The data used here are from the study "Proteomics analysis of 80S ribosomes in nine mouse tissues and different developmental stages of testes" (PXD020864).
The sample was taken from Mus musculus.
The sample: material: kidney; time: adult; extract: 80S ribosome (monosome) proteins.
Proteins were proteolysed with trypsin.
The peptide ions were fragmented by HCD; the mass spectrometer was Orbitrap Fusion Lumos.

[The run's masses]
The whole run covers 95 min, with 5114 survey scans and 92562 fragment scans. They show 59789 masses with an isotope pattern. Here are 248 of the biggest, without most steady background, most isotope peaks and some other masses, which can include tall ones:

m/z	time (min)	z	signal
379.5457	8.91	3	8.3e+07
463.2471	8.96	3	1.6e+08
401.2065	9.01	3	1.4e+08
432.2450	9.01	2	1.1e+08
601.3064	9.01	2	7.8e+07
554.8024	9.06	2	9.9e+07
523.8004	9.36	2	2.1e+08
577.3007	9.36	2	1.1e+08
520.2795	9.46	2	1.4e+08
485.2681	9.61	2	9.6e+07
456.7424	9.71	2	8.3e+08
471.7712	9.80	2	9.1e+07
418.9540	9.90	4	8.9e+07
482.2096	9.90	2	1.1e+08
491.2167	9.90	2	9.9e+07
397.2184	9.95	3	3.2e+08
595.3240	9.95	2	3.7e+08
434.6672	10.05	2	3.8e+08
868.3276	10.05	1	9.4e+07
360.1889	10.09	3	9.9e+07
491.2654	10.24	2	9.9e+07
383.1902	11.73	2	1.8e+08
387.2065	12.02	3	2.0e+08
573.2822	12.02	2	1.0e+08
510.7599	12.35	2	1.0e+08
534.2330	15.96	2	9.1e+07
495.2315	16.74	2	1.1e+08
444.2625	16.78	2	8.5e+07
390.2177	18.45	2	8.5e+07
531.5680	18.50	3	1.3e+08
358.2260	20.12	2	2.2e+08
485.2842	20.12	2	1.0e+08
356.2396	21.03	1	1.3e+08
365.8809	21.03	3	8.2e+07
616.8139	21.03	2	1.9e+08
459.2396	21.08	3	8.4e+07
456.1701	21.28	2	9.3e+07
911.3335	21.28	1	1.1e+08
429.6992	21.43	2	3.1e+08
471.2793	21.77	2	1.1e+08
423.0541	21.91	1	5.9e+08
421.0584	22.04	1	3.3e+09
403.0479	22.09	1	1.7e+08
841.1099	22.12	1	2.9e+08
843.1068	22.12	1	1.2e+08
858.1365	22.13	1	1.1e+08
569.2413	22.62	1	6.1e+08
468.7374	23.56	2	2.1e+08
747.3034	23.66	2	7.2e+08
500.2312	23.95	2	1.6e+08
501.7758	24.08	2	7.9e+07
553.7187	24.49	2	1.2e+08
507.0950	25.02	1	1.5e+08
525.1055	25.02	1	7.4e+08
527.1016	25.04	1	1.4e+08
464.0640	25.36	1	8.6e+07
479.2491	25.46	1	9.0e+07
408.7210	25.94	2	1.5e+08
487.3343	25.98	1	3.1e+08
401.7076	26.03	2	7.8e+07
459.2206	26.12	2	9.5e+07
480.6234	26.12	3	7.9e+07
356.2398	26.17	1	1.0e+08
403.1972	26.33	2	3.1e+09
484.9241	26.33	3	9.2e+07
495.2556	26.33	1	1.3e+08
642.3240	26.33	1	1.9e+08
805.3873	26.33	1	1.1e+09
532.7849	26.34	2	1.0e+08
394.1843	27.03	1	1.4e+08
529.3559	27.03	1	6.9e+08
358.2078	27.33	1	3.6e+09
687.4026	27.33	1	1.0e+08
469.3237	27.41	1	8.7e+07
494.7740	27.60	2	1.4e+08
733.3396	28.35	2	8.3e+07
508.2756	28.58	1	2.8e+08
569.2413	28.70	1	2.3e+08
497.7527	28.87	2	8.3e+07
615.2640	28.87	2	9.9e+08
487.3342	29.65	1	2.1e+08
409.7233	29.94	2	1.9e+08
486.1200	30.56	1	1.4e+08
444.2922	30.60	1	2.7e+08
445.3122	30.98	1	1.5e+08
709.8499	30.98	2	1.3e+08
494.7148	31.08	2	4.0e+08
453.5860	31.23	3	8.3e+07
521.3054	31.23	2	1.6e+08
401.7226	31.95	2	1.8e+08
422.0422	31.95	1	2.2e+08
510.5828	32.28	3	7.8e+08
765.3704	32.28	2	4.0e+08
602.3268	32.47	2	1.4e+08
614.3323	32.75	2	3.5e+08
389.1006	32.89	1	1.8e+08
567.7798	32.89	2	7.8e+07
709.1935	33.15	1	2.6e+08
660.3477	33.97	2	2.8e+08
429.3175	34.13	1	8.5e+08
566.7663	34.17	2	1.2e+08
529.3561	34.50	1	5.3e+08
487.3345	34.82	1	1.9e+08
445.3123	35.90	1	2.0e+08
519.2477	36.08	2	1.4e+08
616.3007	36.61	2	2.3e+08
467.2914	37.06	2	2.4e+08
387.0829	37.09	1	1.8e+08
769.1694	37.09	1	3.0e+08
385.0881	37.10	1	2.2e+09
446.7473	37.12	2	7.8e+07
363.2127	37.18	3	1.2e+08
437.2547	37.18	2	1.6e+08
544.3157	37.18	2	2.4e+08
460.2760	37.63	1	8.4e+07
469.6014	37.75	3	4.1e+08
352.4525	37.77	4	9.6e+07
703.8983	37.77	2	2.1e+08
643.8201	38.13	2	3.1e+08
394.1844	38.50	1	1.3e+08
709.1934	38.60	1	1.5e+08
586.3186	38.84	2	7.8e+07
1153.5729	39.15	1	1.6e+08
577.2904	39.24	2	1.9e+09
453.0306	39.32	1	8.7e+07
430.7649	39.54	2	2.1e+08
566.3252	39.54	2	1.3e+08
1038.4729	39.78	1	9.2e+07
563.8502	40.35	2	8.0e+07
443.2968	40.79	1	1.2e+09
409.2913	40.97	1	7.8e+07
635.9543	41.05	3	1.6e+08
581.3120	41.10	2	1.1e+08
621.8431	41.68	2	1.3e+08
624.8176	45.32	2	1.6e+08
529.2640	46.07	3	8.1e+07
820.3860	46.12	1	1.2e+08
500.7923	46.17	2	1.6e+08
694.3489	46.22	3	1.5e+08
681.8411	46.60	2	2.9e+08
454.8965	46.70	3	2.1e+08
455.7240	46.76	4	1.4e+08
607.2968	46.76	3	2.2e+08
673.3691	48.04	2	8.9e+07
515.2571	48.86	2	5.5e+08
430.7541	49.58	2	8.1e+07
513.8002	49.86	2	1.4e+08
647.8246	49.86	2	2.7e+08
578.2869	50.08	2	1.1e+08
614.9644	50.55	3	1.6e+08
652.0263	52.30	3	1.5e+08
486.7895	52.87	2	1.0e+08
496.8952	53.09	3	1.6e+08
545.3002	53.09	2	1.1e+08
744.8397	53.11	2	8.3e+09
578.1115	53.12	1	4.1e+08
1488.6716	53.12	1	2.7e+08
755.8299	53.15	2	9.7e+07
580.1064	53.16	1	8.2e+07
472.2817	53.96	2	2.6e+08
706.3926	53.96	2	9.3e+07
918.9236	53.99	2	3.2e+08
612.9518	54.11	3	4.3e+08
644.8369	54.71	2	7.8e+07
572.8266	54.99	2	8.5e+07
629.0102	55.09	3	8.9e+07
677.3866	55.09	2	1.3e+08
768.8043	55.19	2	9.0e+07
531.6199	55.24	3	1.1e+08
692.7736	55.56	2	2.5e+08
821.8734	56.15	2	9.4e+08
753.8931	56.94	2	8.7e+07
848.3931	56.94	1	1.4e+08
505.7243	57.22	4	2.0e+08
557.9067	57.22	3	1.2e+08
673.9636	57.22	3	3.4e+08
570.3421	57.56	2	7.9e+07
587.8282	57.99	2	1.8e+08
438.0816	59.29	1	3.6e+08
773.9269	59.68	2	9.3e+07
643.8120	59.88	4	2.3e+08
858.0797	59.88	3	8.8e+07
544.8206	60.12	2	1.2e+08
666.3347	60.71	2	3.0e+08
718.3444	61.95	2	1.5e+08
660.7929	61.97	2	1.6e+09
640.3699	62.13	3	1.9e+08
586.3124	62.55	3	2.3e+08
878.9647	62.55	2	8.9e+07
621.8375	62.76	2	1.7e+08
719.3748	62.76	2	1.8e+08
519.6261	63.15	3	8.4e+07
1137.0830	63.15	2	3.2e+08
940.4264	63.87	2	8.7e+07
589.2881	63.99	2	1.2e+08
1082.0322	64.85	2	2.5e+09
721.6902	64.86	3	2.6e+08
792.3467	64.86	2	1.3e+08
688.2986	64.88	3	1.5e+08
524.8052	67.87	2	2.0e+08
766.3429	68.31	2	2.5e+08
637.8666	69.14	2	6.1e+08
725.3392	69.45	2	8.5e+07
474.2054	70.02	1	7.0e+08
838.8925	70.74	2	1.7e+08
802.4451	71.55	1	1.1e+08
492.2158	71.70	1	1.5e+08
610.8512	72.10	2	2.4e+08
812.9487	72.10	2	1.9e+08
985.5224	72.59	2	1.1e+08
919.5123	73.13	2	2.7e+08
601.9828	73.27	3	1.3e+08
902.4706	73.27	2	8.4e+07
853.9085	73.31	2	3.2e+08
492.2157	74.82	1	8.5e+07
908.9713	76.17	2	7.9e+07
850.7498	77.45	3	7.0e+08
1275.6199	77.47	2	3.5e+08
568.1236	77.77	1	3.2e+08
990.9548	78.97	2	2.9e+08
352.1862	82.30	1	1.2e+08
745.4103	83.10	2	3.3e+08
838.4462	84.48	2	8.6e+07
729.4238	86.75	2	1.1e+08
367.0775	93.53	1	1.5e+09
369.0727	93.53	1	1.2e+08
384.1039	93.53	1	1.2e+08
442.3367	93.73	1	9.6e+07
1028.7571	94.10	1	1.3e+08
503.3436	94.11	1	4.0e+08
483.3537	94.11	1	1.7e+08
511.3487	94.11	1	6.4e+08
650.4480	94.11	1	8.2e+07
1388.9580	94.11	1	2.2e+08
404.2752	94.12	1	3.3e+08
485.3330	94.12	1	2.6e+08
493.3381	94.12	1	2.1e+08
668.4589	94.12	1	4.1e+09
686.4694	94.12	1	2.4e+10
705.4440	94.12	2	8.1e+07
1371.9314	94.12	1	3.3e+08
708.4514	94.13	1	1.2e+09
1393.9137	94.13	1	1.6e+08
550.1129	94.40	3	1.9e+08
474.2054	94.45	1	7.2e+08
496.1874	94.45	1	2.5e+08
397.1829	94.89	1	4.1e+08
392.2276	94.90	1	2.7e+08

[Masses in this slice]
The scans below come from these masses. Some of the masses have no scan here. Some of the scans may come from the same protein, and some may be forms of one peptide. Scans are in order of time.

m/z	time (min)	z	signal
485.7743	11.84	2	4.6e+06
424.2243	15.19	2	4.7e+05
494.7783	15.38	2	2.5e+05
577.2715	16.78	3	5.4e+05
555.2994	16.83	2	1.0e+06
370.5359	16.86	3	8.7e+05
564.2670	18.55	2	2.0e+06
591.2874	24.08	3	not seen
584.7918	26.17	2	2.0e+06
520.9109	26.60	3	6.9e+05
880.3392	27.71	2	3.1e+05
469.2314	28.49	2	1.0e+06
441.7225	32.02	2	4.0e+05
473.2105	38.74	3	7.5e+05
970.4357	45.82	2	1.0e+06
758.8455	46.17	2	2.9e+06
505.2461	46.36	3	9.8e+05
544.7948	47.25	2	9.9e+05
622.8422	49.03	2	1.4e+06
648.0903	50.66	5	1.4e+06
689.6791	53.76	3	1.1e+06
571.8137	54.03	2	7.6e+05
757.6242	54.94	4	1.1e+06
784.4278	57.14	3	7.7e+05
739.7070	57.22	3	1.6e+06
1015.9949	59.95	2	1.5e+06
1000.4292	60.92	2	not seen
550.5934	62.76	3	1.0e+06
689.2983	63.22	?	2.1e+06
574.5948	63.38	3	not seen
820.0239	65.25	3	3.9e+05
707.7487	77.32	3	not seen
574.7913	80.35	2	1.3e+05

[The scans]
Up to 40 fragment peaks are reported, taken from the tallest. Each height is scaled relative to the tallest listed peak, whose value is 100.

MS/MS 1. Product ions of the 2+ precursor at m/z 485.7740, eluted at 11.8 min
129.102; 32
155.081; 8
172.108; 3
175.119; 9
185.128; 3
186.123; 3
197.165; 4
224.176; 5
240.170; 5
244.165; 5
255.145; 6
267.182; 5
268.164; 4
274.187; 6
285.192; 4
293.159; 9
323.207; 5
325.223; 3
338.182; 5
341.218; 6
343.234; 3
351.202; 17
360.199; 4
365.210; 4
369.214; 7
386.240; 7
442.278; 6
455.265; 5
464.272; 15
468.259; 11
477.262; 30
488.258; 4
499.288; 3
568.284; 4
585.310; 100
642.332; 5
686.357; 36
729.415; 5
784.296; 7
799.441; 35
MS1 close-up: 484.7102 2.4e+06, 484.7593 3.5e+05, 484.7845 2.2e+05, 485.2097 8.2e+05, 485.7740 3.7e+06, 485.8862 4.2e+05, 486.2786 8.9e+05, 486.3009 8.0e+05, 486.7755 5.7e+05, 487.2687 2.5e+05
Best hit: KEKPQGQR, probability 0.98
From: Echinoderm microtubule-associated protein-like 4 (Eml4, Q3UMY5)
Peak labels:
m/z 175.119: y(1)
m/z 293.159: y(5) 2+
m/z 360.199: y(3)
m/z 369.214: b(3)-NH3
m/z 386.240: b(3)
m/z 477.262: precursor-NH3 2+
m/z 488.258: y(4)
m/z 568.284: y(5)-NH3
m/z 585.310: y(5)

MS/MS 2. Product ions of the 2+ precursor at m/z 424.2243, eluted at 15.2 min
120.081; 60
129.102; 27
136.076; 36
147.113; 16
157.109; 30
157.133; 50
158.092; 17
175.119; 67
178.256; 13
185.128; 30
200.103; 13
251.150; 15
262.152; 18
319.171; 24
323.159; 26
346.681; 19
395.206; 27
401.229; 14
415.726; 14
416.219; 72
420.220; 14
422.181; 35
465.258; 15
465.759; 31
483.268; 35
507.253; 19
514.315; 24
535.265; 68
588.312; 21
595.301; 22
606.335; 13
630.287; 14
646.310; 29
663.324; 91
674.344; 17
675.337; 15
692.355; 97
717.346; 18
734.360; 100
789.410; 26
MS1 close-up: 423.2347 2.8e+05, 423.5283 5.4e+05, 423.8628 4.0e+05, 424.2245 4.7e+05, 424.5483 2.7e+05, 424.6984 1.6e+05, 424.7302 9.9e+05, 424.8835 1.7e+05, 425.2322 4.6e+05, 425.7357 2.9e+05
Best hit: IAQLC(cam)SR, probability 0.99
From: Cubilin (Cubn, Q9JLB4)
Peak labels:
m/z 157.109: y(1)-H2O
m/z 157.133: a(2)
m/z 158.092: y(1)-NH3
m/z 175.119: y(1)
m/z 185.128: b(2)
m/z 200.103: int(AQ)
m/z 262.152: y(2)
m/z 323.159: y(5)-H2O 2+
m/z 422.181: y(3)
m/z 535.265: y(4)
m/z 663.324: y(5)
m/z 734.360: y(6)

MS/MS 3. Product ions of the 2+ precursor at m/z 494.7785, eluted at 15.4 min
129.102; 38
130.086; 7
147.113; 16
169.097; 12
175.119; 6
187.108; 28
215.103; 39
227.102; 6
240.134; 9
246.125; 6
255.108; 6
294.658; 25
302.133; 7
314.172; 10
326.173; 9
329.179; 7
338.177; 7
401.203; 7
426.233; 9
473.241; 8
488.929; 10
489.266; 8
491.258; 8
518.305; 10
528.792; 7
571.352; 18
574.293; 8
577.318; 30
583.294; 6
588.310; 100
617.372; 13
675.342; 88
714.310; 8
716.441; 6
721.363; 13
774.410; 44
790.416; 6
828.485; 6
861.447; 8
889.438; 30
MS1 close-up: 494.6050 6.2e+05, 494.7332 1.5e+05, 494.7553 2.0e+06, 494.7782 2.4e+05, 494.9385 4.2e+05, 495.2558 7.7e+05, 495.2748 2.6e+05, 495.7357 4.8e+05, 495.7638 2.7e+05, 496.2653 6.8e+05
Best hit: (carb)-GATVVTGGKR, probability 0.35; other, probability 0.65
From: Succinate-semialdehyde dehydrogenase, mitochondrial (Aldh5a1, Q8BWF0), if the peptide is right
Peak labels:
m/z 175.119: y(1)
m/z 255.108: b(3)-H2O
m/z 518.305: y(5)
m/z 617.372: y(6)
m/z 716.441: y(7)

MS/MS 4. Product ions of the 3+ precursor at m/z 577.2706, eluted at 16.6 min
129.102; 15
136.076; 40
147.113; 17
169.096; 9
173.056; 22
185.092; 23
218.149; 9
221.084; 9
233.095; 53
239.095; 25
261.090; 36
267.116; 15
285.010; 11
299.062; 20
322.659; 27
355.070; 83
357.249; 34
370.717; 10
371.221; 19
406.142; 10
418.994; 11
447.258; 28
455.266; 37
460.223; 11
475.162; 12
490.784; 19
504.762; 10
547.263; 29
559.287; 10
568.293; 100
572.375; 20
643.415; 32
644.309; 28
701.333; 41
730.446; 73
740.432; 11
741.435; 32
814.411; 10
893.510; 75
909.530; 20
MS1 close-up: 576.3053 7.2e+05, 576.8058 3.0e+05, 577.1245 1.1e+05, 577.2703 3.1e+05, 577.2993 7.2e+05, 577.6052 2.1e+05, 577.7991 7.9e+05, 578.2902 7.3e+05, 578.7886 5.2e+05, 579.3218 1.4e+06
Best hit: NGPDNHSPPLGPSGGNGR, probability 0.90
From: Cubilin (Cubn, Q9JLB4)
Peak labels:
m/z 322.659: y(7) 2+
m/z 460.223: y(5)
m/z 504.762: y(11) 2+
m/z 547.263: y(6)
m/z 644.309: y(7)
m/z 701.333: y(8)
m/z 814.411: y(9)

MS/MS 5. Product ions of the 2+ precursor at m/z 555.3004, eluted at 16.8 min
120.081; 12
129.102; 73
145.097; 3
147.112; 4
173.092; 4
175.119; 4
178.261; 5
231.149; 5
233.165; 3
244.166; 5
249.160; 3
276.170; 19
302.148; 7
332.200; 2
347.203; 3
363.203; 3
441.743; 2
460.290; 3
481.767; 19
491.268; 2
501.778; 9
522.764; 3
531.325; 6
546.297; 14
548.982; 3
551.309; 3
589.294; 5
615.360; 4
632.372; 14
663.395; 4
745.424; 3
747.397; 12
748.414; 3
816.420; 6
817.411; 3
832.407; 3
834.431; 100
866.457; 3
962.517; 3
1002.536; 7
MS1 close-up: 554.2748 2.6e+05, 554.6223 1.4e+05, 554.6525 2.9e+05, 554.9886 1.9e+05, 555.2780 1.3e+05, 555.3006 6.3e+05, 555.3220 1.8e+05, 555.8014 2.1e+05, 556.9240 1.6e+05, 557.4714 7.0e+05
Best hit: FKSDTALTAR, probability 0.99
From: Cubilin (Cubn, Q9JLB4)
Peak labels:
m/z 120.081: immonium F
m/z 145.097: int(TA-CO)
m/z 173.092: int(TA)
m/z 175.119: y(1)
m/z 276.170: b(2)
m/z 347.203: y(3)
m/z 363.203: b(3)
m/z 460.290: y(4)
m/z 481.767: y(9) 2+
m/z 531.325: y(5)
m/z 546.297: precursor-H2O 2+
m/z 632.372: y(6)
m/z 747.397: y(7)
m/z 816.420: y(8)-H2O
m/z 817.411: y(8)-NH3
m/z 834.431: y(8)
m/z 962.517: y(9)

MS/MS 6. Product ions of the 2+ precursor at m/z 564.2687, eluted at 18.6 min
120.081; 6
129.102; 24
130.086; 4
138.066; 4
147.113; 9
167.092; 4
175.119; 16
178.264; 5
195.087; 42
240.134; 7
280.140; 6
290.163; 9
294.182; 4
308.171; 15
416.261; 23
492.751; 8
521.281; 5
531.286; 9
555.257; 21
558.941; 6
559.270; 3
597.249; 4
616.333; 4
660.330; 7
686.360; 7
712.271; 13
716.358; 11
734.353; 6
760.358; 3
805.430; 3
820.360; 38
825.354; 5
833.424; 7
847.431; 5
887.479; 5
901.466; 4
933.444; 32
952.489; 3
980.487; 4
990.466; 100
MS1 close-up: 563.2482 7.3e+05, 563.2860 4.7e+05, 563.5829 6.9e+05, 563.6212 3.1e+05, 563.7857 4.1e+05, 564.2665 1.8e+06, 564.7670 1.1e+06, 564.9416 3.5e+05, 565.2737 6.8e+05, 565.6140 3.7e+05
Best hit: HGIC(cam)EDLQR, probability 0.99
From: Cubilin (Cubn, Q9JLB4)
Peak labels:
m/z 167.092: a(2)
m/z 175.119: y(1)
m/z 195.087: b(2)
m/z 290.163: b(3)-H2O
m/z 308.171: b(3)
m/z 416.261: y(3)
m/z 531.286: y(4)
m/z 555.257: precursor-H2O 2+
m/z 597.249: b(5)
m/z 660.330: y(5)
m/z 712.271: b(6)
m/z 820.360: y(6)
m/z 825.354: b(7)
m/z 933.444: y(7)
m/z 990.466: y(8)

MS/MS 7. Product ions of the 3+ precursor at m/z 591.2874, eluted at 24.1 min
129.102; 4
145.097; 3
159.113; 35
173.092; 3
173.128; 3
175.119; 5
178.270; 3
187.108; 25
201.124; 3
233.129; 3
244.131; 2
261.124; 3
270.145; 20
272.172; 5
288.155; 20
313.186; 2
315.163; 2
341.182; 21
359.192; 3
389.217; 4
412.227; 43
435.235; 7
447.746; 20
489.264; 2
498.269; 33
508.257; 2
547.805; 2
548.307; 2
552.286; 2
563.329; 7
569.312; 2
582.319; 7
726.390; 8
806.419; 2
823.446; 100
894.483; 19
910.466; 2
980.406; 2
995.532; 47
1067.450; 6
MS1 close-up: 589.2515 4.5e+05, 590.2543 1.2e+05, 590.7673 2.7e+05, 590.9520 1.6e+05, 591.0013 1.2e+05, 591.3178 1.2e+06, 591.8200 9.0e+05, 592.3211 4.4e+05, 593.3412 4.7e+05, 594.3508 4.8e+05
Best hit: unidentified
Seems to contain ions of: SVTAPYKYPR [z=2] - y(1) 175.119, b(2) 187.108, y(2) 272.172, b(3) 288.155, b(4) 359.192, y(3) 435.235, y(4) 563.329, y(5) 726.390, y(6) 823.446, y(7) 894.483, b(8) 910.466, y(8) 995.532

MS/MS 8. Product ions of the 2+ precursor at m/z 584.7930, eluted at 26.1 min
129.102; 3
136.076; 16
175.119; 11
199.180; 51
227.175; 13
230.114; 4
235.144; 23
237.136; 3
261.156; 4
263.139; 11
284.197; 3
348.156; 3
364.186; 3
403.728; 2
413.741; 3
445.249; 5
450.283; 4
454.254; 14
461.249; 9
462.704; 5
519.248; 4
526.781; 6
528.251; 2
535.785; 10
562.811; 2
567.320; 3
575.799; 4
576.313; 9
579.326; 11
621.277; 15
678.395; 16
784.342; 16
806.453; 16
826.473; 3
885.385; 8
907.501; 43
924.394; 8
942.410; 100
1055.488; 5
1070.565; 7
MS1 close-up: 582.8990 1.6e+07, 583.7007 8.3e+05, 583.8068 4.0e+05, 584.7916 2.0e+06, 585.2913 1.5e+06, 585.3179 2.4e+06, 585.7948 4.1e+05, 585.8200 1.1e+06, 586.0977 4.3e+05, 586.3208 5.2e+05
Best hit: LIGTYC(cam)GTQR, probability 0.99
From: Cubilin (Cubn, Q9JLB4)
Peak labels:
m/z 136.076: immonium Y
m/z 175.119: y(1)
m/z 199.180: a(2)
m/z 227.175: b(2)
m/z 230.114: int(TQ)
m/z 284.197: b(3)
m/z 461.249: y(4)
m/z 462.704: y(8)-H2O 2+
m/z 519.248: y(9)-H2O 2+
m/z 528.251: y(9) 2+
m/z 621.277: y(5)
m/z 784.342: y(6)
m/z 885.385: y(7)
m/z 924.394: y(8)-H2O
m/z 942.410: y(8)
m/z 1055.488: y(9)
Looks chimeric with: VYTQVEFKR [z=2] - b(2) 263.139, b(3) 364.186, y(3) 450.283, y(4) 579.326, y(5) 678.395, y(6) 806.453, y(7) 907.501, y(8) 1070.565

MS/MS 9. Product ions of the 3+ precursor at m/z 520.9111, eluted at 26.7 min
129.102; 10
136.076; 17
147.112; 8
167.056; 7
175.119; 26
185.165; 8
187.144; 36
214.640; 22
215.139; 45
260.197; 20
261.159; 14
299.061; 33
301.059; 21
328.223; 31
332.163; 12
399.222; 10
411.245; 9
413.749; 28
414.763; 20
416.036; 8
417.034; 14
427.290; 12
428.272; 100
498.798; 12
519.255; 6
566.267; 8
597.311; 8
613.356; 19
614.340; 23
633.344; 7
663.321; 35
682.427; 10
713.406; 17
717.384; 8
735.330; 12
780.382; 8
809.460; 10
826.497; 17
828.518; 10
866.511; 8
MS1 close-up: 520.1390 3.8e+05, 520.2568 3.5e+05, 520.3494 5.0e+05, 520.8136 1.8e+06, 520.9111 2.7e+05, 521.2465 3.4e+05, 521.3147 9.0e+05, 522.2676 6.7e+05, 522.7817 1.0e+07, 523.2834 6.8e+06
Best hit: GEIHSPNYPNNYR, probability 0.90
From: Cubilin (Cubn, Q9JLB4)
Peak labels:
m/z 136.076: immonium Y
m/z 175.119: y(1)
m/z 332.163: y(5) 2+
m/z 566.267: y(4)
m/z 663.321: y(5)
m/z 735.330: b(7)
Looks chimeric with: TLLVADPRR [z=2] - b(2) 215.139, b(3) 328.223, b(4) 427.290, y(3) 428.272, b(6) 613.356, y(5) 614.340, y(6) 713.406, b(8) 866.511

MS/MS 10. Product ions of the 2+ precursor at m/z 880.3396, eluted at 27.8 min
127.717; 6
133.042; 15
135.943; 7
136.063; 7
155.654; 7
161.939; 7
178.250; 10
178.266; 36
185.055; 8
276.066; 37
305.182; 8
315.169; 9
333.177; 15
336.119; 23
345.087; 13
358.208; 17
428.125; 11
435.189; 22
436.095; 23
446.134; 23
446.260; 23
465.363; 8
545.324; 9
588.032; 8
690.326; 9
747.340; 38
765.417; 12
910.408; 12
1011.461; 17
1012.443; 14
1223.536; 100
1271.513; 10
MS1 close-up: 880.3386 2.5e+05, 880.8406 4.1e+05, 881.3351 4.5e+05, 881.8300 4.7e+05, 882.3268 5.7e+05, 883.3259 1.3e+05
Best hit: C(cam)DC(cam)TPDTYGPQC(cam)ASK, probability 0.99
From: Cubilin (Cubn, Q9JLB4)
Peak labels:
m/z 133.042: a(1)
m/z 276.066: b(2)
m/z 305.182: y(3)
m/z 436.095: b(3)
m/z 690.326: y(6)
m/z 747.340: y(7)
m/z 910.408: y(8)
m/z 1011.461: y(9)
m/z 1223.536: y(11)

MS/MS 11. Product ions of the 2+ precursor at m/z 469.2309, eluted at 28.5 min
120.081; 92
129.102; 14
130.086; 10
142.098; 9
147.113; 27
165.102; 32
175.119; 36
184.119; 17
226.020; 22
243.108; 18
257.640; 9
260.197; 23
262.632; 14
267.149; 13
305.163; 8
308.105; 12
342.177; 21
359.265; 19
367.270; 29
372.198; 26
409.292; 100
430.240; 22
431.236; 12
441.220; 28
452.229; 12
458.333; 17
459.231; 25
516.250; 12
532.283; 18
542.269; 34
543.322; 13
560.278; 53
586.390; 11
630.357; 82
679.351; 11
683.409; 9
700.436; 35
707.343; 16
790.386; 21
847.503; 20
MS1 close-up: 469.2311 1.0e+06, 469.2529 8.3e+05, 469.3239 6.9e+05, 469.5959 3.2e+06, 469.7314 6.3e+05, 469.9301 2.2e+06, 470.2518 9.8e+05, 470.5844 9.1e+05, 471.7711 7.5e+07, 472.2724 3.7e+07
Best hit: FC(cam)SLSAPR, probability 0.99
From: Cubilin (Cubn, Q9JLB4)
Peak labels:
m/z 120.081: immonium F
m/z 175.119: y(1)
m/z 308.105: b(2)
m/z 430.240: y(4)
m/z 543.322: y(5)
m/z 630.357: y(6)
m/z 790.386: y(7)

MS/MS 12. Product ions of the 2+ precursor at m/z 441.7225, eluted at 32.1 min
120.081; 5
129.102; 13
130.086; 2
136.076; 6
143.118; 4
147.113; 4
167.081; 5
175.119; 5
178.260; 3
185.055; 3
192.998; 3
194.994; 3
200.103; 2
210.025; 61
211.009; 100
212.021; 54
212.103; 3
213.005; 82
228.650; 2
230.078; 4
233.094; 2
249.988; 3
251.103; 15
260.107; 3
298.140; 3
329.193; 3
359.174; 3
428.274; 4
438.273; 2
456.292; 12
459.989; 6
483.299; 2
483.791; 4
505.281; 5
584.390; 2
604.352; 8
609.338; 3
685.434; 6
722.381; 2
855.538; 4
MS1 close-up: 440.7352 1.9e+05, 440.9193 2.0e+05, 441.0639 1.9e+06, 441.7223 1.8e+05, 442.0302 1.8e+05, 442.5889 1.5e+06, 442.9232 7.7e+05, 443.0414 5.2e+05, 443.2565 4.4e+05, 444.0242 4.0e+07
Best hit: DYVC(cam)VVK, probability 0.90
From: Basal cell adhesion molecule (Bcam, Q9R069)
Peak labels:
m/z 129.102: y(1)-H2O
m/z 130.086: y(1)-NH3
m/z 136.076: immonium Y
m/z 147.113: y(1)
m/z 251.103: a(2)
m/z 505.281: y(4)
m/z 604.352: y(5)

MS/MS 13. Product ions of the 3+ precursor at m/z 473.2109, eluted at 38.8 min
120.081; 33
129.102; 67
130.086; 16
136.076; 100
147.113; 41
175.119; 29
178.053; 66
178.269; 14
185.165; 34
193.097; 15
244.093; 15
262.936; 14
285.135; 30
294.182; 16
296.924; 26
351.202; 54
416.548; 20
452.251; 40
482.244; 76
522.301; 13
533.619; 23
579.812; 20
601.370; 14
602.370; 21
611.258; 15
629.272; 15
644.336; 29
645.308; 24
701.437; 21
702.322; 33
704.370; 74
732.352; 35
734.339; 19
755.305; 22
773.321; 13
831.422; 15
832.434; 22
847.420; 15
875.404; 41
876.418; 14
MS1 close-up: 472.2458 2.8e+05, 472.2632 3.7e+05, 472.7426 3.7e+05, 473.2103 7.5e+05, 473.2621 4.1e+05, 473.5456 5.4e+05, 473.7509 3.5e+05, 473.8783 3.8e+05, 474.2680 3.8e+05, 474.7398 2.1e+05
Best hit: FHTEGGSGYMGFK, probability 0.99
From: Cubilin (Cubn, Q9JLB4)
Peak labels:
m/z 120.081: immonium F
m/z 129.102: y(1)-H2O
m/z 130.086: y(1)-NH3
m/z 136.076: immonium Y
m/z 147.113: y(1)
m/z 244.093: int(EGG)
m/z 285.135: b(2)
m/z 294.182: y(2)
m/z 351.202: y(3)
m/z 482.244: y(4)
m/z 611.258: b(6)-H2O
m/z 629.272: b(6)
m/z 645.308: y(5)
m/z 702.322: y(6)
m/z 755.305: b(8)-H2O
m/z 773.321: b(8)

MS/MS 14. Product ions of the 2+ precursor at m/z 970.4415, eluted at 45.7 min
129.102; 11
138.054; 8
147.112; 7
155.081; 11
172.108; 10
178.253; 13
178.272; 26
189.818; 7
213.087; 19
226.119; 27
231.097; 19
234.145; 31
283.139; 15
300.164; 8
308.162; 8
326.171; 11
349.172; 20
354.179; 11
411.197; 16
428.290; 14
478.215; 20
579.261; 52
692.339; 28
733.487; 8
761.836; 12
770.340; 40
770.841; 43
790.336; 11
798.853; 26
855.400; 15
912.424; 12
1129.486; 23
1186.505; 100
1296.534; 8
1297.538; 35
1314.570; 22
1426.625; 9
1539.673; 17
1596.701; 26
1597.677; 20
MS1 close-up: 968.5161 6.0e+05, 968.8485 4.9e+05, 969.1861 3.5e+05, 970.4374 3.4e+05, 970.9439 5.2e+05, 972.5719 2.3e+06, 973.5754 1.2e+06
Best hit: ETIGPQQGC(cam)GGYLTEDSK, probability 0.99
From: Cubilin (Cubn, Q9JLB4)
Peak labels:
m/z 129.102: y(1)-H2O
m/z 147.112: y(1)
m/z 155.081: int(GP)
m/z 213.087: b(2)-H2O
m/z 226.119: int(PQ)
m/z 231.097: b(2)
m/z 234.145: y(2)
m/z 283.139: int(GPQ)
m/z 326.171: b(3)-H2O
m/z 349.172: y(3)
m/z 354.179: int(PQQ)
m/z 411.197: int(GPQQ)
m/z 478.215: y(4)
m/z 579.261: y(5)
m/z 692.339: y(6)
m/z 761.836: y(14)-NH3 2+
m/z 770.340: y(14) 2+
m/z 770.841: y(14) 2+ M+1
m/z 790.336: y(15)-NH3 2+
m/z 798.853: y(15) 2+
m/z 855.400: y(7)
m/z 912.424: y(8)
m/z 1129.486: y(10)
m/z 1186.505: y(11)
m/z 1296.534: y(12)-H2O
m/z 1297.538: y(12)-NH3
m/z 1314.570: y(12)
m/z 1539.673: y(14)
m/z 1596.701: y(15)

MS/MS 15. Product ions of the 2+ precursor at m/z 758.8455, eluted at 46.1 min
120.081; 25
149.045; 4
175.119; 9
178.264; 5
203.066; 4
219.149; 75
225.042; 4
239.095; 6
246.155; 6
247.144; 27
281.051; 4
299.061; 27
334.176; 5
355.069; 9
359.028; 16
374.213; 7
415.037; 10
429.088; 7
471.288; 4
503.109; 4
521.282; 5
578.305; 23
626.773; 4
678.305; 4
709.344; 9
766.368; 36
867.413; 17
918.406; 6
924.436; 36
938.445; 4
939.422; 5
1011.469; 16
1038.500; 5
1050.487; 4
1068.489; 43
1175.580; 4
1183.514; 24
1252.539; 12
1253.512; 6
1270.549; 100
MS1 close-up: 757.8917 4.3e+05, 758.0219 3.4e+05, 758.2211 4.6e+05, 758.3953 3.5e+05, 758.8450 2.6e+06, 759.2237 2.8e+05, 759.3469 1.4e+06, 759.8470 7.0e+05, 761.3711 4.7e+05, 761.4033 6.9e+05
Best hit: FVSDGSGTGMGFQAR, probability 0.99
From: Cubilin (Cubn, Q9JLB4)
Peak labels:
m/z 120.081: immonium F
m/z 175.119: y(1)
m/z 203.066: int(SD)
m/z 219.149: a(2)
m/z 246.155: y(2)
m/z 247.144: b(2)
m/z 334.176: b(3)
m/z 374.213: y(3)
m/z 521.282: y(4)
m/z 578.305: y(5)
m/z 626.773: y(13)-H2O 2+
m/z 709.344: y(6)
m/z 766.368: y(7)
m/z 867.413: y(8)
m/z 924.436: y(9)
m/z 1011.469: y(10)
m/z 1050.487: y(11)-H2O
m/z 1068.489: y(11)
m/z 1183.514: y(12)
m/z 1252.539: y(13)-H2O
m/z 1270.549: y(13)

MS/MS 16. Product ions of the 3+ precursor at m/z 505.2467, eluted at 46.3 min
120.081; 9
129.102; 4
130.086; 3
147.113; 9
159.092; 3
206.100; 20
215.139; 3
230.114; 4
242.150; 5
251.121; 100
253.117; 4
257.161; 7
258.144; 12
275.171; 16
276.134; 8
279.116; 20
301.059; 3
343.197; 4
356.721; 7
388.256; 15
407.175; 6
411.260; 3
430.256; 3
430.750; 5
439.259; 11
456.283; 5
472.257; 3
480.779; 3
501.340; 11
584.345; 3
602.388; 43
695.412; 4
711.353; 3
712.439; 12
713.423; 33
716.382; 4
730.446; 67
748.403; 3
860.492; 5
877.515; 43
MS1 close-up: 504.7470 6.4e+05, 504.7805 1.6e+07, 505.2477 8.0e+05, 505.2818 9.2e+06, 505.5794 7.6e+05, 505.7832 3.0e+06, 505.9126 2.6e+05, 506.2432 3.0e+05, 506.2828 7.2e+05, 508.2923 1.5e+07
Best hit: IC(cam)EWTINVHEGR, probability 0.60; other, probability 0.40
From: Cubilin (Cubn, Q9JLB4), if the peptide is right
Peak labels:
m/z 159.092: immonium W
m/z 711.353: y(6)
Looks chimeric with: MFQTLIQK [z=2] - y(1) 147.113, y(2) 275.171, b(2) 279.116, y(3) 388.256, b(3) 407.175, y(4) 501.340, y(5) 602.388, y(6) 730.446, y(7) 877.515

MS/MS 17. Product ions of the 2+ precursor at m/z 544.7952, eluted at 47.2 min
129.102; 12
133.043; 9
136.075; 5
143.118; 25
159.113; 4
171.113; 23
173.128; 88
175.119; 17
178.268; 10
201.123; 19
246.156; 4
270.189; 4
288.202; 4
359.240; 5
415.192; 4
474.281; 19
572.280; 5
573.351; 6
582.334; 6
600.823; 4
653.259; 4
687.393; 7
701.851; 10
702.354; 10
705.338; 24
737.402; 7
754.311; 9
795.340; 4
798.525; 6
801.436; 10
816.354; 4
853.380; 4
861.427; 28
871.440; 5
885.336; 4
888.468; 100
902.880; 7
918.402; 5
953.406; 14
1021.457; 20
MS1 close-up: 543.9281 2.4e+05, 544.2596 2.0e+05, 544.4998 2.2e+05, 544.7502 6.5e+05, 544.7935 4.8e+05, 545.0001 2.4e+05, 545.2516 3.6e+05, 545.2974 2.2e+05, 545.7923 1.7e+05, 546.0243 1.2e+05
Best hit: SISNNVWIR, probability 0.99
From: Cubilin (Cubn, Q9JLB4)
Peak labels:
m/z 173.128: a(2)
m/z 175.119: y(1)
m/z 201.123: b(2)
m/z 288.202: y(2)
m/z 415.192: int(SNNV)
m/z 474.281: y(3)
m/z 573.351: y(4)
m/z 687.393: y(5)
m/z 801.436: y(6)
m/z 871.440: y(7)-NH3
m/z 888.468: y(7)

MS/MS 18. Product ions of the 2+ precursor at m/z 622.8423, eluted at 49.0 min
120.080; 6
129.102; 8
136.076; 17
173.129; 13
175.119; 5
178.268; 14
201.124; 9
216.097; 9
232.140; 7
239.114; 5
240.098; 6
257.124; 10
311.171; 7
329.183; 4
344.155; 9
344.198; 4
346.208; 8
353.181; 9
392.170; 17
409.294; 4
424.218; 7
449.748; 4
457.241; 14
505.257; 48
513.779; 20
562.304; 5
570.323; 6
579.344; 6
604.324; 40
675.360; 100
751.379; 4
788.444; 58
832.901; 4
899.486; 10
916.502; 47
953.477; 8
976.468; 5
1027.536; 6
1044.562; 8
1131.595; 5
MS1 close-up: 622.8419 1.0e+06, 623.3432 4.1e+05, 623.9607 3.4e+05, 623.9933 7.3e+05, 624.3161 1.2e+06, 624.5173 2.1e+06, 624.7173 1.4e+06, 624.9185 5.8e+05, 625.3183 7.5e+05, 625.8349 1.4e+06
Best hit: LSQQLAVLC(cam)GR, probability 0.99
From: Cubilin (Cubn, Q9JLB4)
Peak labels:
m/z 173.129: a(2)
m/z 175.119: y(1)
m/z 201.124: b(2)
m/z 216.097: int(SQ)
m/z 232.140: y(2)
m/z 257.124: int(QQ)
m/z 311.171: b(3)-H2O
m/z 329.183: b(3)
m/z 344.155: int(SQQ)
m/z 392.170: y(3)
m/z 457.241: b(4)
m/z 505.257: y(4)
m/z 570.323: b(5)
m/z 604.324: y(5)
m/z 675.360: y(6)
m/z 788.444: y(7)
m/z 916.502: y(8)
m/z 1027.536: y(9)-NH3
m/z 1044.562: y(9)
m/z 1131.595: y(10)

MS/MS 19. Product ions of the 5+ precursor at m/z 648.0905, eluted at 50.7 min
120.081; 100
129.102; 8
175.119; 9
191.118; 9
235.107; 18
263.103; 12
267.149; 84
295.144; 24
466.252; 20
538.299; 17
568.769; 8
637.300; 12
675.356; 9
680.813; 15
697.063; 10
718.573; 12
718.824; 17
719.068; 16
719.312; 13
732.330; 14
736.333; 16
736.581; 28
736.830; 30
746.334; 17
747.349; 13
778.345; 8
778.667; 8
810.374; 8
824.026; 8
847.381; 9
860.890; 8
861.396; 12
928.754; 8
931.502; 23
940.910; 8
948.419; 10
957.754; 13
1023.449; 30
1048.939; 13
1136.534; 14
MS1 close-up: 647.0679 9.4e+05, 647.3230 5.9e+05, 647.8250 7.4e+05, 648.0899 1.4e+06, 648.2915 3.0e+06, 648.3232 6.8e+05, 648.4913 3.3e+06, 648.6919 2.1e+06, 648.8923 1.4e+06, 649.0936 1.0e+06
Best hit: FFASSNLHHVSEC(cam)TQMSHLGC(cam)MHYTVR, probability 0.99
From: 2-aminomuconic semialdehyde dehydrogenase (Aldh8a1, Q8BH00)
Peak labels:
m/z 120.081: immonium F
m/z 175.119: y(1)
m/z 267.149: a(2)
m/z 295.144: b(2)
m/z 538.299: y(4)
m/z 568.769: y(9) 2+
m/z 637.300: y(10) 2+
m/z 675.356: y(5)
m/z 680.813: y(11) 2+
m/z 746.334: y(12) 2+
m/z 778.345: y(19) 3+
m/z 810.374: y(13) 2+
m/z 824.026: y(20) 3+
m/z 860.890: y(14) 2+
m/z 861.396: y(14) 2+ M+1
m/z 928.754: y(23) 3+
m/z 940.910: y(15) 2+
m/z 948.419: y(7)-H2O
m/z 957.754: y(24) 3+
m/z 1023.449: y(8)
m/z 1048.939: y(17) 2+
m/z 1136.534: y(9)

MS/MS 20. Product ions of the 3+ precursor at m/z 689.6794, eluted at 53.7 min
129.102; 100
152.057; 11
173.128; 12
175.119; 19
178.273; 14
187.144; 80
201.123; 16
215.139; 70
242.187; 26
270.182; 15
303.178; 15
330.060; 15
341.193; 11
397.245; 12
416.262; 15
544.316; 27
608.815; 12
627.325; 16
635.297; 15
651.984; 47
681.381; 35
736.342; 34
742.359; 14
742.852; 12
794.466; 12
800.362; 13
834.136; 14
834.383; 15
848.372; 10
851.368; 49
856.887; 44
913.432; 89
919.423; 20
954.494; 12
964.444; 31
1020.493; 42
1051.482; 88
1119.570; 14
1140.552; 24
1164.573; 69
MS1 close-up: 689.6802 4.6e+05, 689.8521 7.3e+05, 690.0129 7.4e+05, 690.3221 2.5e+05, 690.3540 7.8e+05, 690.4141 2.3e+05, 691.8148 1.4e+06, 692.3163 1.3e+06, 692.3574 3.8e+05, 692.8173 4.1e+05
Best hit: IKLNDDDLGEC(cam)LHQIQR, probability 0.99
From: Cubilin (Cubn, Q9JLB4)
Peak labels:
m/z 175.119: y(1)
m/z 242.187: b(2)
m/z 303.178: y(2)
m/z 341.193: y(5) 2+
m/z 416.262: y(3)
m/z 544.316: y(4)
m/z 627.325: y(10) 2+
m/z 651.984: y(16) 3+
m/z 681.381: y(5)
m/z 742.359: y(12) 2+
m/z 794.466: y(6)
m/z 848.372: y(14)-NH3 2+
m/z 856.887: y(14) 2+
m/z 913.432: y(15) 2+
m/z 954.494: y(7)
m/z 1140.552: y(9)
Looks chimeric with: TIISLDTSQMNR [z=2] - b(2) 215.139, y(5) 635.297, y(6) 736.342, y(7) 851.368, y(9) 1051.482, y(10) 1164.573

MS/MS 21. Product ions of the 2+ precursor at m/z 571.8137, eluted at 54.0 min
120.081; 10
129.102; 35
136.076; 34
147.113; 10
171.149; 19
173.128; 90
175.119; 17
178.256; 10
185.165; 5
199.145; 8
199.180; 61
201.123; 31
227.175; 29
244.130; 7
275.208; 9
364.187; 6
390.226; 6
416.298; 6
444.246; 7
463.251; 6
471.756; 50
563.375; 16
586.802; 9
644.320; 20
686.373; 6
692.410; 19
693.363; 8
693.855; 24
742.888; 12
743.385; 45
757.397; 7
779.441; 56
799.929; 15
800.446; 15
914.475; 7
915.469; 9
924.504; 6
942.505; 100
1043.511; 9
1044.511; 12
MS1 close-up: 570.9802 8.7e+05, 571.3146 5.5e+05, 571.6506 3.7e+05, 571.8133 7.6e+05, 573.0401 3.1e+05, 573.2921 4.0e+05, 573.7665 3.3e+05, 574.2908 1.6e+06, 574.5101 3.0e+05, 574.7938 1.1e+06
Best hit: SIYSEFLKR, probability 0.99
From: 2-aminomuconic semialdehyde dehydrogenase (Aldh8a1, Q8BH00)
Peak labels:
m/z 120.081: immonium F
m/z 136.076: immonium Y
m/z 173.128: a(2)
m/z 175.119: y(1)
m/z 201.123: b(2)
m/z 364.187: b(3)
m/z 390.226: y(6) 2+
m/z 416.298: y(3)
m/z 471.756: y(7) 2+
m/z 692.410: y(5)
m/z 779.441: y(6)
m/z 942.505: y(7)

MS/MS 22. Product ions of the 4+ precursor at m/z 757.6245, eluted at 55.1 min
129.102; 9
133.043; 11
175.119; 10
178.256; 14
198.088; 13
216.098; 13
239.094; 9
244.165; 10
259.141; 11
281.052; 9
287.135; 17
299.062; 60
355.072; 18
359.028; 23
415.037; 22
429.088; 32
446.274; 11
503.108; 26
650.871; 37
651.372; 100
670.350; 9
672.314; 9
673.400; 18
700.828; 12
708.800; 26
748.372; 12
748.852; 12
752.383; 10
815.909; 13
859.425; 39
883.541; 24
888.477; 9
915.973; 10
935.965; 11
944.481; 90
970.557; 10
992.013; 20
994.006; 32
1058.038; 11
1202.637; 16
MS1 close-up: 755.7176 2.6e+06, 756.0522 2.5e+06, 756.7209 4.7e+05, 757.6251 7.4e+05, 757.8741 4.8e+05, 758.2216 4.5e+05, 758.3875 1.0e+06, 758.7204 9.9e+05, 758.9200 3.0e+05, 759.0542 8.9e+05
Best hit: SSC(cam)LGPEKWPGAC(cam)KENQQSPINIVTAR, probability 0.60; other, probability 0.40
From: Carbonic anhydrase 4 (Ca4, Q64444), if the peptide is right
Peak labels:
m/z 133.043: immonium C(cam)
m/z 175.119: y(1)
m/z 446.274: y(4)
m/z 673.400: y(6)
m/z 883.541: y(8)
m/z 992.013: y(18) 2+
Looks chimeric with: ASGAVGLSYGAHSNLC(cam)VNQIVR [z=3] - b(3) 216.098, b(4) 287.135, y(7) 888.477, y(10) 1202.637

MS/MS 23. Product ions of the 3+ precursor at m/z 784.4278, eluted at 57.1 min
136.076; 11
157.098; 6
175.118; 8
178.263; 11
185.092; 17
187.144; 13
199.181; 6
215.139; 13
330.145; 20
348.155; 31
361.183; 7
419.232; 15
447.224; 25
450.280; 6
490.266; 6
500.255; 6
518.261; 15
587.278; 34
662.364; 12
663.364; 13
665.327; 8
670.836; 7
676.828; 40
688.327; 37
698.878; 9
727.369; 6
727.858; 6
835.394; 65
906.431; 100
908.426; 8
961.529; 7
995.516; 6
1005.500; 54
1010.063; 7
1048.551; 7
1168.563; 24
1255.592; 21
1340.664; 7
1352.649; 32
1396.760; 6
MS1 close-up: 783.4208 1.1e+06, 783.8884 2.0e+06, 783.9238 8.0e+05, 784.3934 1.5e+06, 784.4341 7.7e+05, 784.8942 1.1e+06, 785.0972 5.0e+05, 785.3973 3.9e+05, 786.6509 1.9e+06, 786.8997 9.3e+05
Best hit: GFQPLVEALPSISKPHSTSTVR, probability 0.60; other, probability 0.40
From: Carbonic anhydrase 4 (Ca4, Q64444), if the peptide is right
Peak labels:
m/z 175.118: y(1)
m/z 698.878: y(13) 2+
m/z 961.529: y(18) 2+
m/z 995.516: y(9)-NH3
m/z 1010.063: y(19) 2+
m/z 1396.760: y(13)
Looks chimeric with: ITPSYVAFTPEGER [z=2] - b(2) 215.139, y(3) 361.183, y(5) 587.278, y(6) 688.327, y(7) 835.394, y(8) 906.431, y(9) 1005.500, y(10) 1168.563, y(11) 1255.592, y(12) 1352.649

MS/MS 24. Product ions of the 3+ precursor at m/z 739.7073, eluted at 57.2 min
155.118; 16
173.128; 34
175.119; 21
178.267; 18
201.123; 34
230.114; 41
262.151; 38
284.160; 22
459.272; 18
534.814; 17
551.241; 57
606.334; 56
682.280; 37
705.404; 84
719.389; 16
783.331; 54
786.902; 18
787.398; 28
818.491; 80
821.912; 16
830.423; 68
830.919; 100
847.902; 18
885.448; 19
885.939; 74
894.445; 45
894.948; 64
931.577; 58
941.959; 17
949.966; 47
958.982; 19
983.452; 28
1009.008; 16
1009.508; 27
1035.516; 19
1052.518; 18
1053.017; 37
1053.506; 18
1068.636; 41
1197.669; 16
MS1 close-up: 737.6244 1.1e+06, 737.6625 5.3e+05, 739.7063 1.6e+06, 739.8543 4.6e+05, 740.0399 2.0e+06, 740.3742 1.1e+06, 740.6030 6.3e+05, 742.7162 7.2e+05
Best hit: LSTQQSC(cam)NTEHLIVFNGIR, probability 0.99
From: Cubilin (Cubn, Q9JLB4)
Peak labels:
m/z 173.128: a(2)
m/z 175.119: y(1)
m/z 201.123: b(2)
m/z 230.114: int(TQ)
m/z 284.160: b(3)-H2O
m/z 459.272: y(4)
m/z 534.814: y(9) 2+
m/z 606.334: y(5)
m/z 705.404: y(6)
m/z 786.902: y(13) 2+
m/z 787.398: y(13) 2+ M+1
m/z 818.491: y(7)
m/z 821.912: y(14)-NH3 2+
m/z 830.423: y(14) 2+
m/z 830.919: y(14) 2+ M+1
m/z 885.448: y(15)-H2O 2+
m/z 885.939: y(15)-NH3 2+
m/z 894.445: y(15) 2+
m/z 894.948: y(15) 2+ M+1
m/z 931.577: y(8)
m/z 949.966: y(16)-NH3 2+
m/z 1009.008: y(17) 2+
m/z 1009.508: y(17) 2+ M+1
m/z 1052.518: y(18) 2+
m/z 1053.017: y(18) 2+ M+1
m/z 1068.636: y(9)
m/z 1197.669: y(10)

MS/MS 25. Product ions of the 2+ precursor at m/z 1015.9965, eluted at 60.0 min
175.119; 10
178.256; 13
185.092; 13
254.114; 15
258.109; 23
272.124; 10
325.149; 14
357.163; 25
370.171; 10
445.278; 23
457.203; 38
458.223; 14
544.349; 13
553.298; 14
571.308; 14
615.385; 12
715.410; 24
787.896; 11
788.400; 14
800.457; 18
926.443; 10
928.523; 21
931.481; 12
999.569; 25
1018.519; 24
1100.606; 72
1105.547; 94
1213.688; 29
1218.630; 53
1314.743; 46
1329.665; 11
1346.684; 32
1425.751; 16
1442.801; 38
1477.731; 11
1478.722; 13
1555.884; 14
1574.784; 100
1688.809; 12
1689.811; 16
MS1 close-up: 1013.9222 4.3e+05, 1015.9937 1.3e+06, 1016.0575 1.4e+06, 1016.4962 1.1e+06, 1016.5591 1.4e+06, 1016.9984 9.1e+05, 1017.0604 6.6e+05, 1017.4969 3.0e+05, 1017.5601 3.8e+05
Best hit: SPSANPMQISSTDNELAIR, probability 0.99
From: Cubilin (Cubn, Q9JLB4)
Peak labels:
m/z 175.119: y(1)
m/z 185.092: b(2)
m/z 254.114: b(3)-H2O
m/z 272.124: b(3)
m/z 325.149: b(4)-H2O
m/z 370.171: int(PSAN)
m/z 457.203: b(5)
m/z 715.410: y(6)
m/z 787.896: y(14) 2+
m/z 788.400: y(14) 2+ M+1
m/z 926.443: b(9)
m/z 931.481: y(8)
m/z 1018.519: y(9)
m/z 1105.547: y(10)
m/z 1218.630: y(11)
m/z 1329.665: y(12)-NH3
m/z 1346.684: y(12)
m/z 1477.731: y(13)
m/z 1478.722: y(13) M+1
m/z 1574.784: y(14)
m/z 1688.809: y(15)
m/z 1689.811: y(15) M+1
Looks chimeric with: TSSVTLQTITAQNAAVQAVK [z=2] - y(4) 445.278, y(5) 544.349, y(6) 615.385, y(8) 800.457, y(9) 928.523, y(11) 1100.606, y(12) 1213.688, y(13) 1314.743, y(14) 1442.801, y(15) 1555.884

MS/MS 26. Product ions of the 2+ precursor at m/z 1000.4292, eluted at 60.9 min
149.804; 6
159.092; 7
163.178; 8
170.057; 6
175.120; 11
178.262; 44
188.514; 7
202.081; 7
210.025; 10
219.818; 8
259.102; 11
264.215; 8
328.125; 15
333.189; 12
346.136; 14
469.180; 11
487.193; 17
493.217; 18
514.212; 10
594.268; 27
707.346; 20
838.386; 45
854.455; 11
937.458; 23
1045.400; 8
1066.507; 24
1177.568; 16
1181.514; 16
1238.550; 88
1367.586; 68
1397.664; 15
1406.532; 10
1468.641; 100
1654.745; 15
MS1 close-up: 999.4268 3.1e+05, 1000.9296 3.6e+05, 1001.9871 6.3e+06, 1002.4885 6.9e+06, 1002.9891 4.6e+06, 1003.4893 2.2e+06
Best hit: SGNSWTEGDEVMLTC(cam)SAR, probability 0.99
From: Basal cell adhesion molecule (Bcam, Q9R069)
Peak labels:
m/z 159.092: immonium W
m/z 175.120: y(1)
m/z 202.081: int(NS)
m/z 259.102: b(3)
m/z 328.125: b(4)-H2O
m/z 333.189: y(3)
m/z 346.136: b(4)
m/z 493.217: y(4)
m/z 514.212: b(5)-H2O
m/z 594.268: y(5)
m/z 707.346: y(6)
m/z 838.386: y(7)
m/z 937.458: y(8)
m/z 1045.400: b(10)-H2O
m/z 1066.507: y(9)
m/z 1181.514: y(10)
m/z 1238.550: y(11)
m/z 1367.586: y(12)
m/z 1468.641: y(13)
m/z 1654.745: y(14)

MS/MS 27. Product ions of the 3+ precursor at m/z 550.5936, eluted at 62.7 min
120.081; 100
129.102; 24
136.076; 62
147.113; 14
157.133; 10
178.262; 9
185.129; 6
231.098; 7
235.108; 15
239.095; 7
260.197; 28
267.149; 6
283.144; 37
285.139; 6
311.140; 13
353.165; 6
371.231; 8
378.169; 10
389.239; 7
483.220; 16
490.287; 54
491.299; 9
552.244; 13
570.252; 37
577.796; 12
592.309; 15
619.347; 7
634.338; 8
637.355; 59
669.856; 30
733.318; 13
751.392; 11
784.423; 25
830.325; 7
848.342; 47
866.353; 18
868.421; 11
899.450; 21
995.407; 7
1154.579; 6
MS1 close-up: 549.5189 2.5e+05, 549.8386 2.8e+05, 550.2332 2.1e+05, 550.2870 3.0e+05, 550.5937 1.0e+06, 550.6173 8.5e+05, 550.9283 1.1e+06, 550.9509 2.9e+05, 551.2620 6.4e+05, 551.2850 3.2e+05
Best hit: EGAKDSYDFFTEIK, probability 0.99
From: 2-aminomuconic semialdehyde dehydrogenase (Aldh8a1, Q8BH00)
Peak labels:
m/z 120.081: immonium F
m/z 129.102: y(1)-H2O
m/z 136.076: immonium Y
m/z 147.113: y(1)
m/z 231.098: int(TE)
m/z 260.197: y(2)
m/z 371.231: y(3)-H2O
m/z 378.169: int(FTE)
m/z 389.239: y(3)
m/z 483.220: b(5)-H2O
m/z 490.287: y(4)
m/z 570.252: b(6)-H2O
m/z 619.347: y(5)-H2O
m/z 637.355: y(5)
m/z 733.318: b(7)-H2O
m/z 784.423: y(6)
m/z 848.342: b(8)-H2O
m/z 866.353: b(8)
m/z 899.450: y(7)
m/z 995.407: b(9)-H2O

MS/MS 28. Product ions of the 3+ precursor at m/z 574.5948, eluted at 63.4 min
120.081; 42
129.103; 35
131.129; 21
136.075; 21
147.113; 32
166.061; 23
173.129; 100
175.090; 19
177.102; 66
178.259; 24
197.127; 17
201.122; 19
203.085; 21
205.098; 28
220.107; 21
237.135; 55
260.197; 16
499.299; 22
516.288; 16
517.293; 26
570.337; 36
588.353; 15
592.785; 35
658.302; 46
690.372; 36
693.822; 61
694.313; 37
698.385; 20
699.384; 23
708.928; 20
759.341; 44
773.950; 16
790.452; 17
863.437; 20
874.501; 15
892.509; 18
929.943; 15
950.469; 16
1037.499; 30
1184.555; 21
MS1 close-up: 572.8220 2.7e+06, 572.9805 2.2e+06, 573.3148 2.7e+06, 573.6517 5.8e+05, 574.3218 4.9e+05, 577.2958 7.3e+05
Best hit: GFMAMFSSEKLEC(cam)GK, probability 0.99
From: Cubilin (Cubn, Q9JLB4)
Peak labels:
m/z 120.081: immonium F
m/z 129.103: y(1)-H2O
m/z 147.113: y(1)
m/z 177.102: a(2)
m/z 205.098: b(2)
m/z 592.785: y(10) 2+
m/z 658.302: y(11) 2+
m/z 693.822: y(12) 2+
m/z 759.341: y(13) 2+
m/z 863.437: y(7)
m/z 950.469: y(8)
m/z 1037.499: y(9)
m/z 1184.555: y(10)

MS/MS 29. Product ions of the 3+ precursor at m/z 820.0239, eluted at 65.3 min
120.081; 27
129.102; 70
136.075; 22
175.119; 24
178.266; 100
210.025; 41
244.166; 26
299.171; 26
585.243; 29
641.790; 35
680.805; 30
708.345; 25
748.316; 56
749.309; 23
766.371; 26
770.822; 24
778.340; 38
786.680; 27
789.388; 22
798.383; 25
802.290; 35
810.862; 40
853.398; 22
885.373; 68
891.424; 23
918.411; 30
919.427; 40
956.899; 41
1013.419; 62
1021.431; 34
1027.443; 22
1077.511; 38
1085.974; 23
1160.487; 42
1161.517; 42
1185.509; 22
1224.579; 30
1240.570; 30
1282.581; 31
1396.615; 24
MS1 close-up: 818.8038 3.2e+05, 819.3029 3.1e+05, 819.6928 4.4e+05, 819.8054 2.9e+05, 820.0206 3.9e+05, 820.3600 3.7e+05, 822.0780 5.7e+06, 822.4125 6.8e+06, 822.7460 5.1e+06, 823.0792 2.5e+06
Best hit: VGMKEYEMESLFQHYC(cam)YSR selected as M+1, probability 0.99
From: Xaa-Pro dipeptidase (Pepd, Q11136)
Peak labels:
m/z 120.081: immonium F
m/z 129.102: a(2)
m/z 136.075: immonium Y
m/z 175.119: y(1)
m/z 585.243: y(4)
m/z 680.805: y(10) 2+
m/z 708.345: b(6)
m/z 748.316: y(5)
m/z 778.340: b(13)-NH3 2+
m/z 810.862: y(12) 2+
m/z 885.373: y(6)
m/z 956.899: y(14) 2+
m/z 1013.419: y(7)
m/z 1021.431: y(15) 2+
m/z 1160.487: y(8)

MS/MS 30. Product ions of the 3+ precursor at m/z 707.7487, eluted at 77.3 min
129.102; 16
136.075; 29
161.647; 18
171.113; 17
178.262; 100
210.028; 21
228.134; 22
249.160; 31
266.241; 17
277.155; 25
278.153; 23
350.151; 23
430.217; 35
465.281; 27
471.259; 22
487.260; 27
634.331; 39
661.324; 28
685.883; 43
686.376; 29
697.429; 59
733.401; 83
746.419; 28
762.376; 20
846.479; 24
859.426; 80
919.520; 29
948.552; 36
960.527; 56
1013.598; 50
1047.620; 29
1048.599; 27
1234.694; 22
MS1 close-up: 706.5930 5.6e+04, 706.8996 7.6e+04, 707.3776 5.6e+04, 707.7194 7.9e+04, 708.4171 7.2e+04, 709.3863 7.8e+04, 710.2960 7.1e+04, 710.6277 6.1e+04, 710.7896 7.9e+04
Best hit: LLDKAGVPPGVINIVFGTGPR selected as M+1, probability 0.90
From: 2-aminomuconic semialdehyde dehydrogenase (Aldh8a1, Q8BH00)
Peak labels:
m/z 228.134: int(AGV)
m/z 487.260: y(5)
m/z 634.331: y(6)
m/z 697.429: b(7)
m/z 733.401: y(7)
m/z 846.479: y(8)
m/z 948.552: b(10)
m/z 960.527: y(9)
m/z 1047.620: b(11)

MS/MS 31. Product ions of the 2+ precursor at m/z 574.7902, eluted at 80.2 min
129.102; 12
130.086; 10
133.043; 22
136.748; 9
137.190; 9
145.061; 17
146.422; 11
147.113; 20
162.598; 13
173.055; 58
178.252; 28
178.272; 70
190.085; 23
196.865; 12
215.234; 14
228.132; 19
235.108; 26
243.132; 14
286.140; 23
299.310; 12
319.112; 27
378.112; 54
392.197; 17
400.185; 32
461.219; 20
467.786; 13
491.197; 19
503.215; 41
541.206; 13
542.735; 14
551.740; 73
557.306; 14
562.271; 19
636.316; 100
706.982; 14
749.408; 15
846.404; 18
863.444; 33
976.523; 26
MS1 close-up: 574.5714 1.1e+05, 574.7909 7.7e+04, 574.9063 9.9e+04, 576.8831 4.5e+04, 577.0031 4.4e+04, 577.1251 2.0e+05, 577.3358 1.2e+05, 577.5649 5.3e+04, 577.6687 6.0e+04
Best hit: (carb)-ELNLPFGGMK, probability 0.90
From: 2-aminomuconic semialdehyde dehydrogenase (Aldh8a1, Q8BH00)
Peak labels:
m/z 129.102: y(1)-H2O
m/z 130.086: y(1)-NH3
m/z 145.061: a(1)
m/z 147.113: y(1)
m/z 173.055: b(1)
m/z 286.140: b(2)
m/z 392.197: y(4)
m/z 400.185: b(3)
m/z 636.316: y(6)
m/z 749.408: y(7)
m/z 863.444: y(8)
m/z 976.523: y(9)

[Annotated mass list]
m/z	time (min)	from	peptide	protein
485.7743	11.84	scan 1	KEKPQGQR	Eml4
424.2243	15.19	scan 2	IAQLC(cam)SR	Cubn
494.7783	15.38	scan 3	(carb)-GATVVTGGKR (only a guess)	Aldh5a1, if the peptide is right
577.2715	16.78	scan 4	NGPDNHSPPLGPSGGNGR	Cubn
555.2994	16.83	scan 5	FKSDTALTAR	Cubn
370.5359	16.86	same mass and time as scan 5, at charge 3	FKSDTALTAR	Cubn
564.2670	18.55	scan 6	HGIC(cam)EDLQR	Cubn
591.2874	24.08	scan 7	not assigned	-
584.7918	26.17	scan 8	LIGTYC(cam)GTQR	Cubn
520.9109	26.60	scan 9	GEIHSPNYPNNYR	Cubn
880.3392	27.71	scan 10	C(cam)DC(cam)TPDTYGPQC(cam)ASK	Cubn
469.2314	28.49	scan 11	FC(cam)SLSAPR	Cubn
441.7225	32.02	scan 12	DYVC(cam)VVK	Bcam
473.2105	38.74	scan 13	FHTEGGSGYMGFK	Cubn
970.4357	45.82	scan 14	ETIGPQQGC(cam)GGYLTEDSK	Cubn
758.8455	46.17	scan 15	FVSDGSGTGMGFQAR	Cubn
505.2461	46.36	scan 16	IC(cam)EWTINVHEGR (uncertain)	Cubn, if the peptide is right
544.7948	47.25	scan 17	SISNNVWIR	Cubn
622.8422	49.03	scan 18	LSQQLAVLC(cam)GR	Cubn
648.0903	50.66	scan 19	FFASSNLHHVSEC(cam)TQMSHLGC(cam)MHYTVR	Aldh8a1
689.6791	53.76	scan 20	IKLNDDDLGEC(cam)LHQIQR	Cubn
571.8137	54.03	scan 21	SIYSEFLKR	Aldh8a1
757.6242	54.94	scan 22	SSC(cam)LGPEKWPGAC(cam)KENQQSPINIVTAR (uncertain)	Ca4, if the peptide is right
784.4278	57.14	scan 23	GFQPLVEALPSISKPHSTSTVR (uncertain)	Ca4, if the peptide is right
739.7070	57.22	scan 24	LSTQQSC(cam)NTEHLIVFNGIR	Cubn
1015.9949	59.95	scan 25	SPSANPMQISSTDNELAIR	Cubn
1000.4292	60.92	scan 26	SGNSWTEGDEVMLTC(cam)SAR	Bcam
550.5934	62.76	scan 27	EGAKDSYDFFTEIK	Aldh8a1
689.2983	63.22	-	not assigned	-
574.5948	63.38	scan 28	GFMAMFSSEKLEC(cam)GK	Cubn
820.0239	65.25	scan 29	VGMKEYEMESLFQHYC(cam)YSR selected as M+1	Pepd
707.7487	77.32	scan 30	LLDKAGVPPGVINIVFGTGPR selected as M+1	Aldh8a1
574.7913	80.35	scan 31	(carb)-ELNLPFGGMK	Aldh8a1

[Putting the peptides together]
- Scans 2, 4, 5, 6, 8, 9, 10, 11, 13, 14, 15, 17, 18, 20, 24, 25 and 28: 17 peptides of Cubilin (Cubn, Q9JLB4). These scans cover residues 68-84, 196-210, 224-232, 789-797, 920-934, 1143-1152, 1462-1487, 1519-1531, 1832-1846, 1922-1931, 2046-2056, 2157-2174, 2316-2328, 2499-2517, 2648-2655 and 3149-3166 of its 3623 residues. Scan 16 may belong here too.
- Scans 12 and 26: 2 peptides of Basal cell adhesion molecule (Bcam, Q9R069). These scans cover residues 115-121 and 453-470 of its 622 residues.
- Scans 19, 21, 27, 30 and 31: 5 peptides of 2-aminomuconic semialdehyde dehydrogenase (Aldh8a1, Q8BH00). These scans cover residues 116-142, 193-213, 298-306, 452-461 and 468-481 of its 487 residues.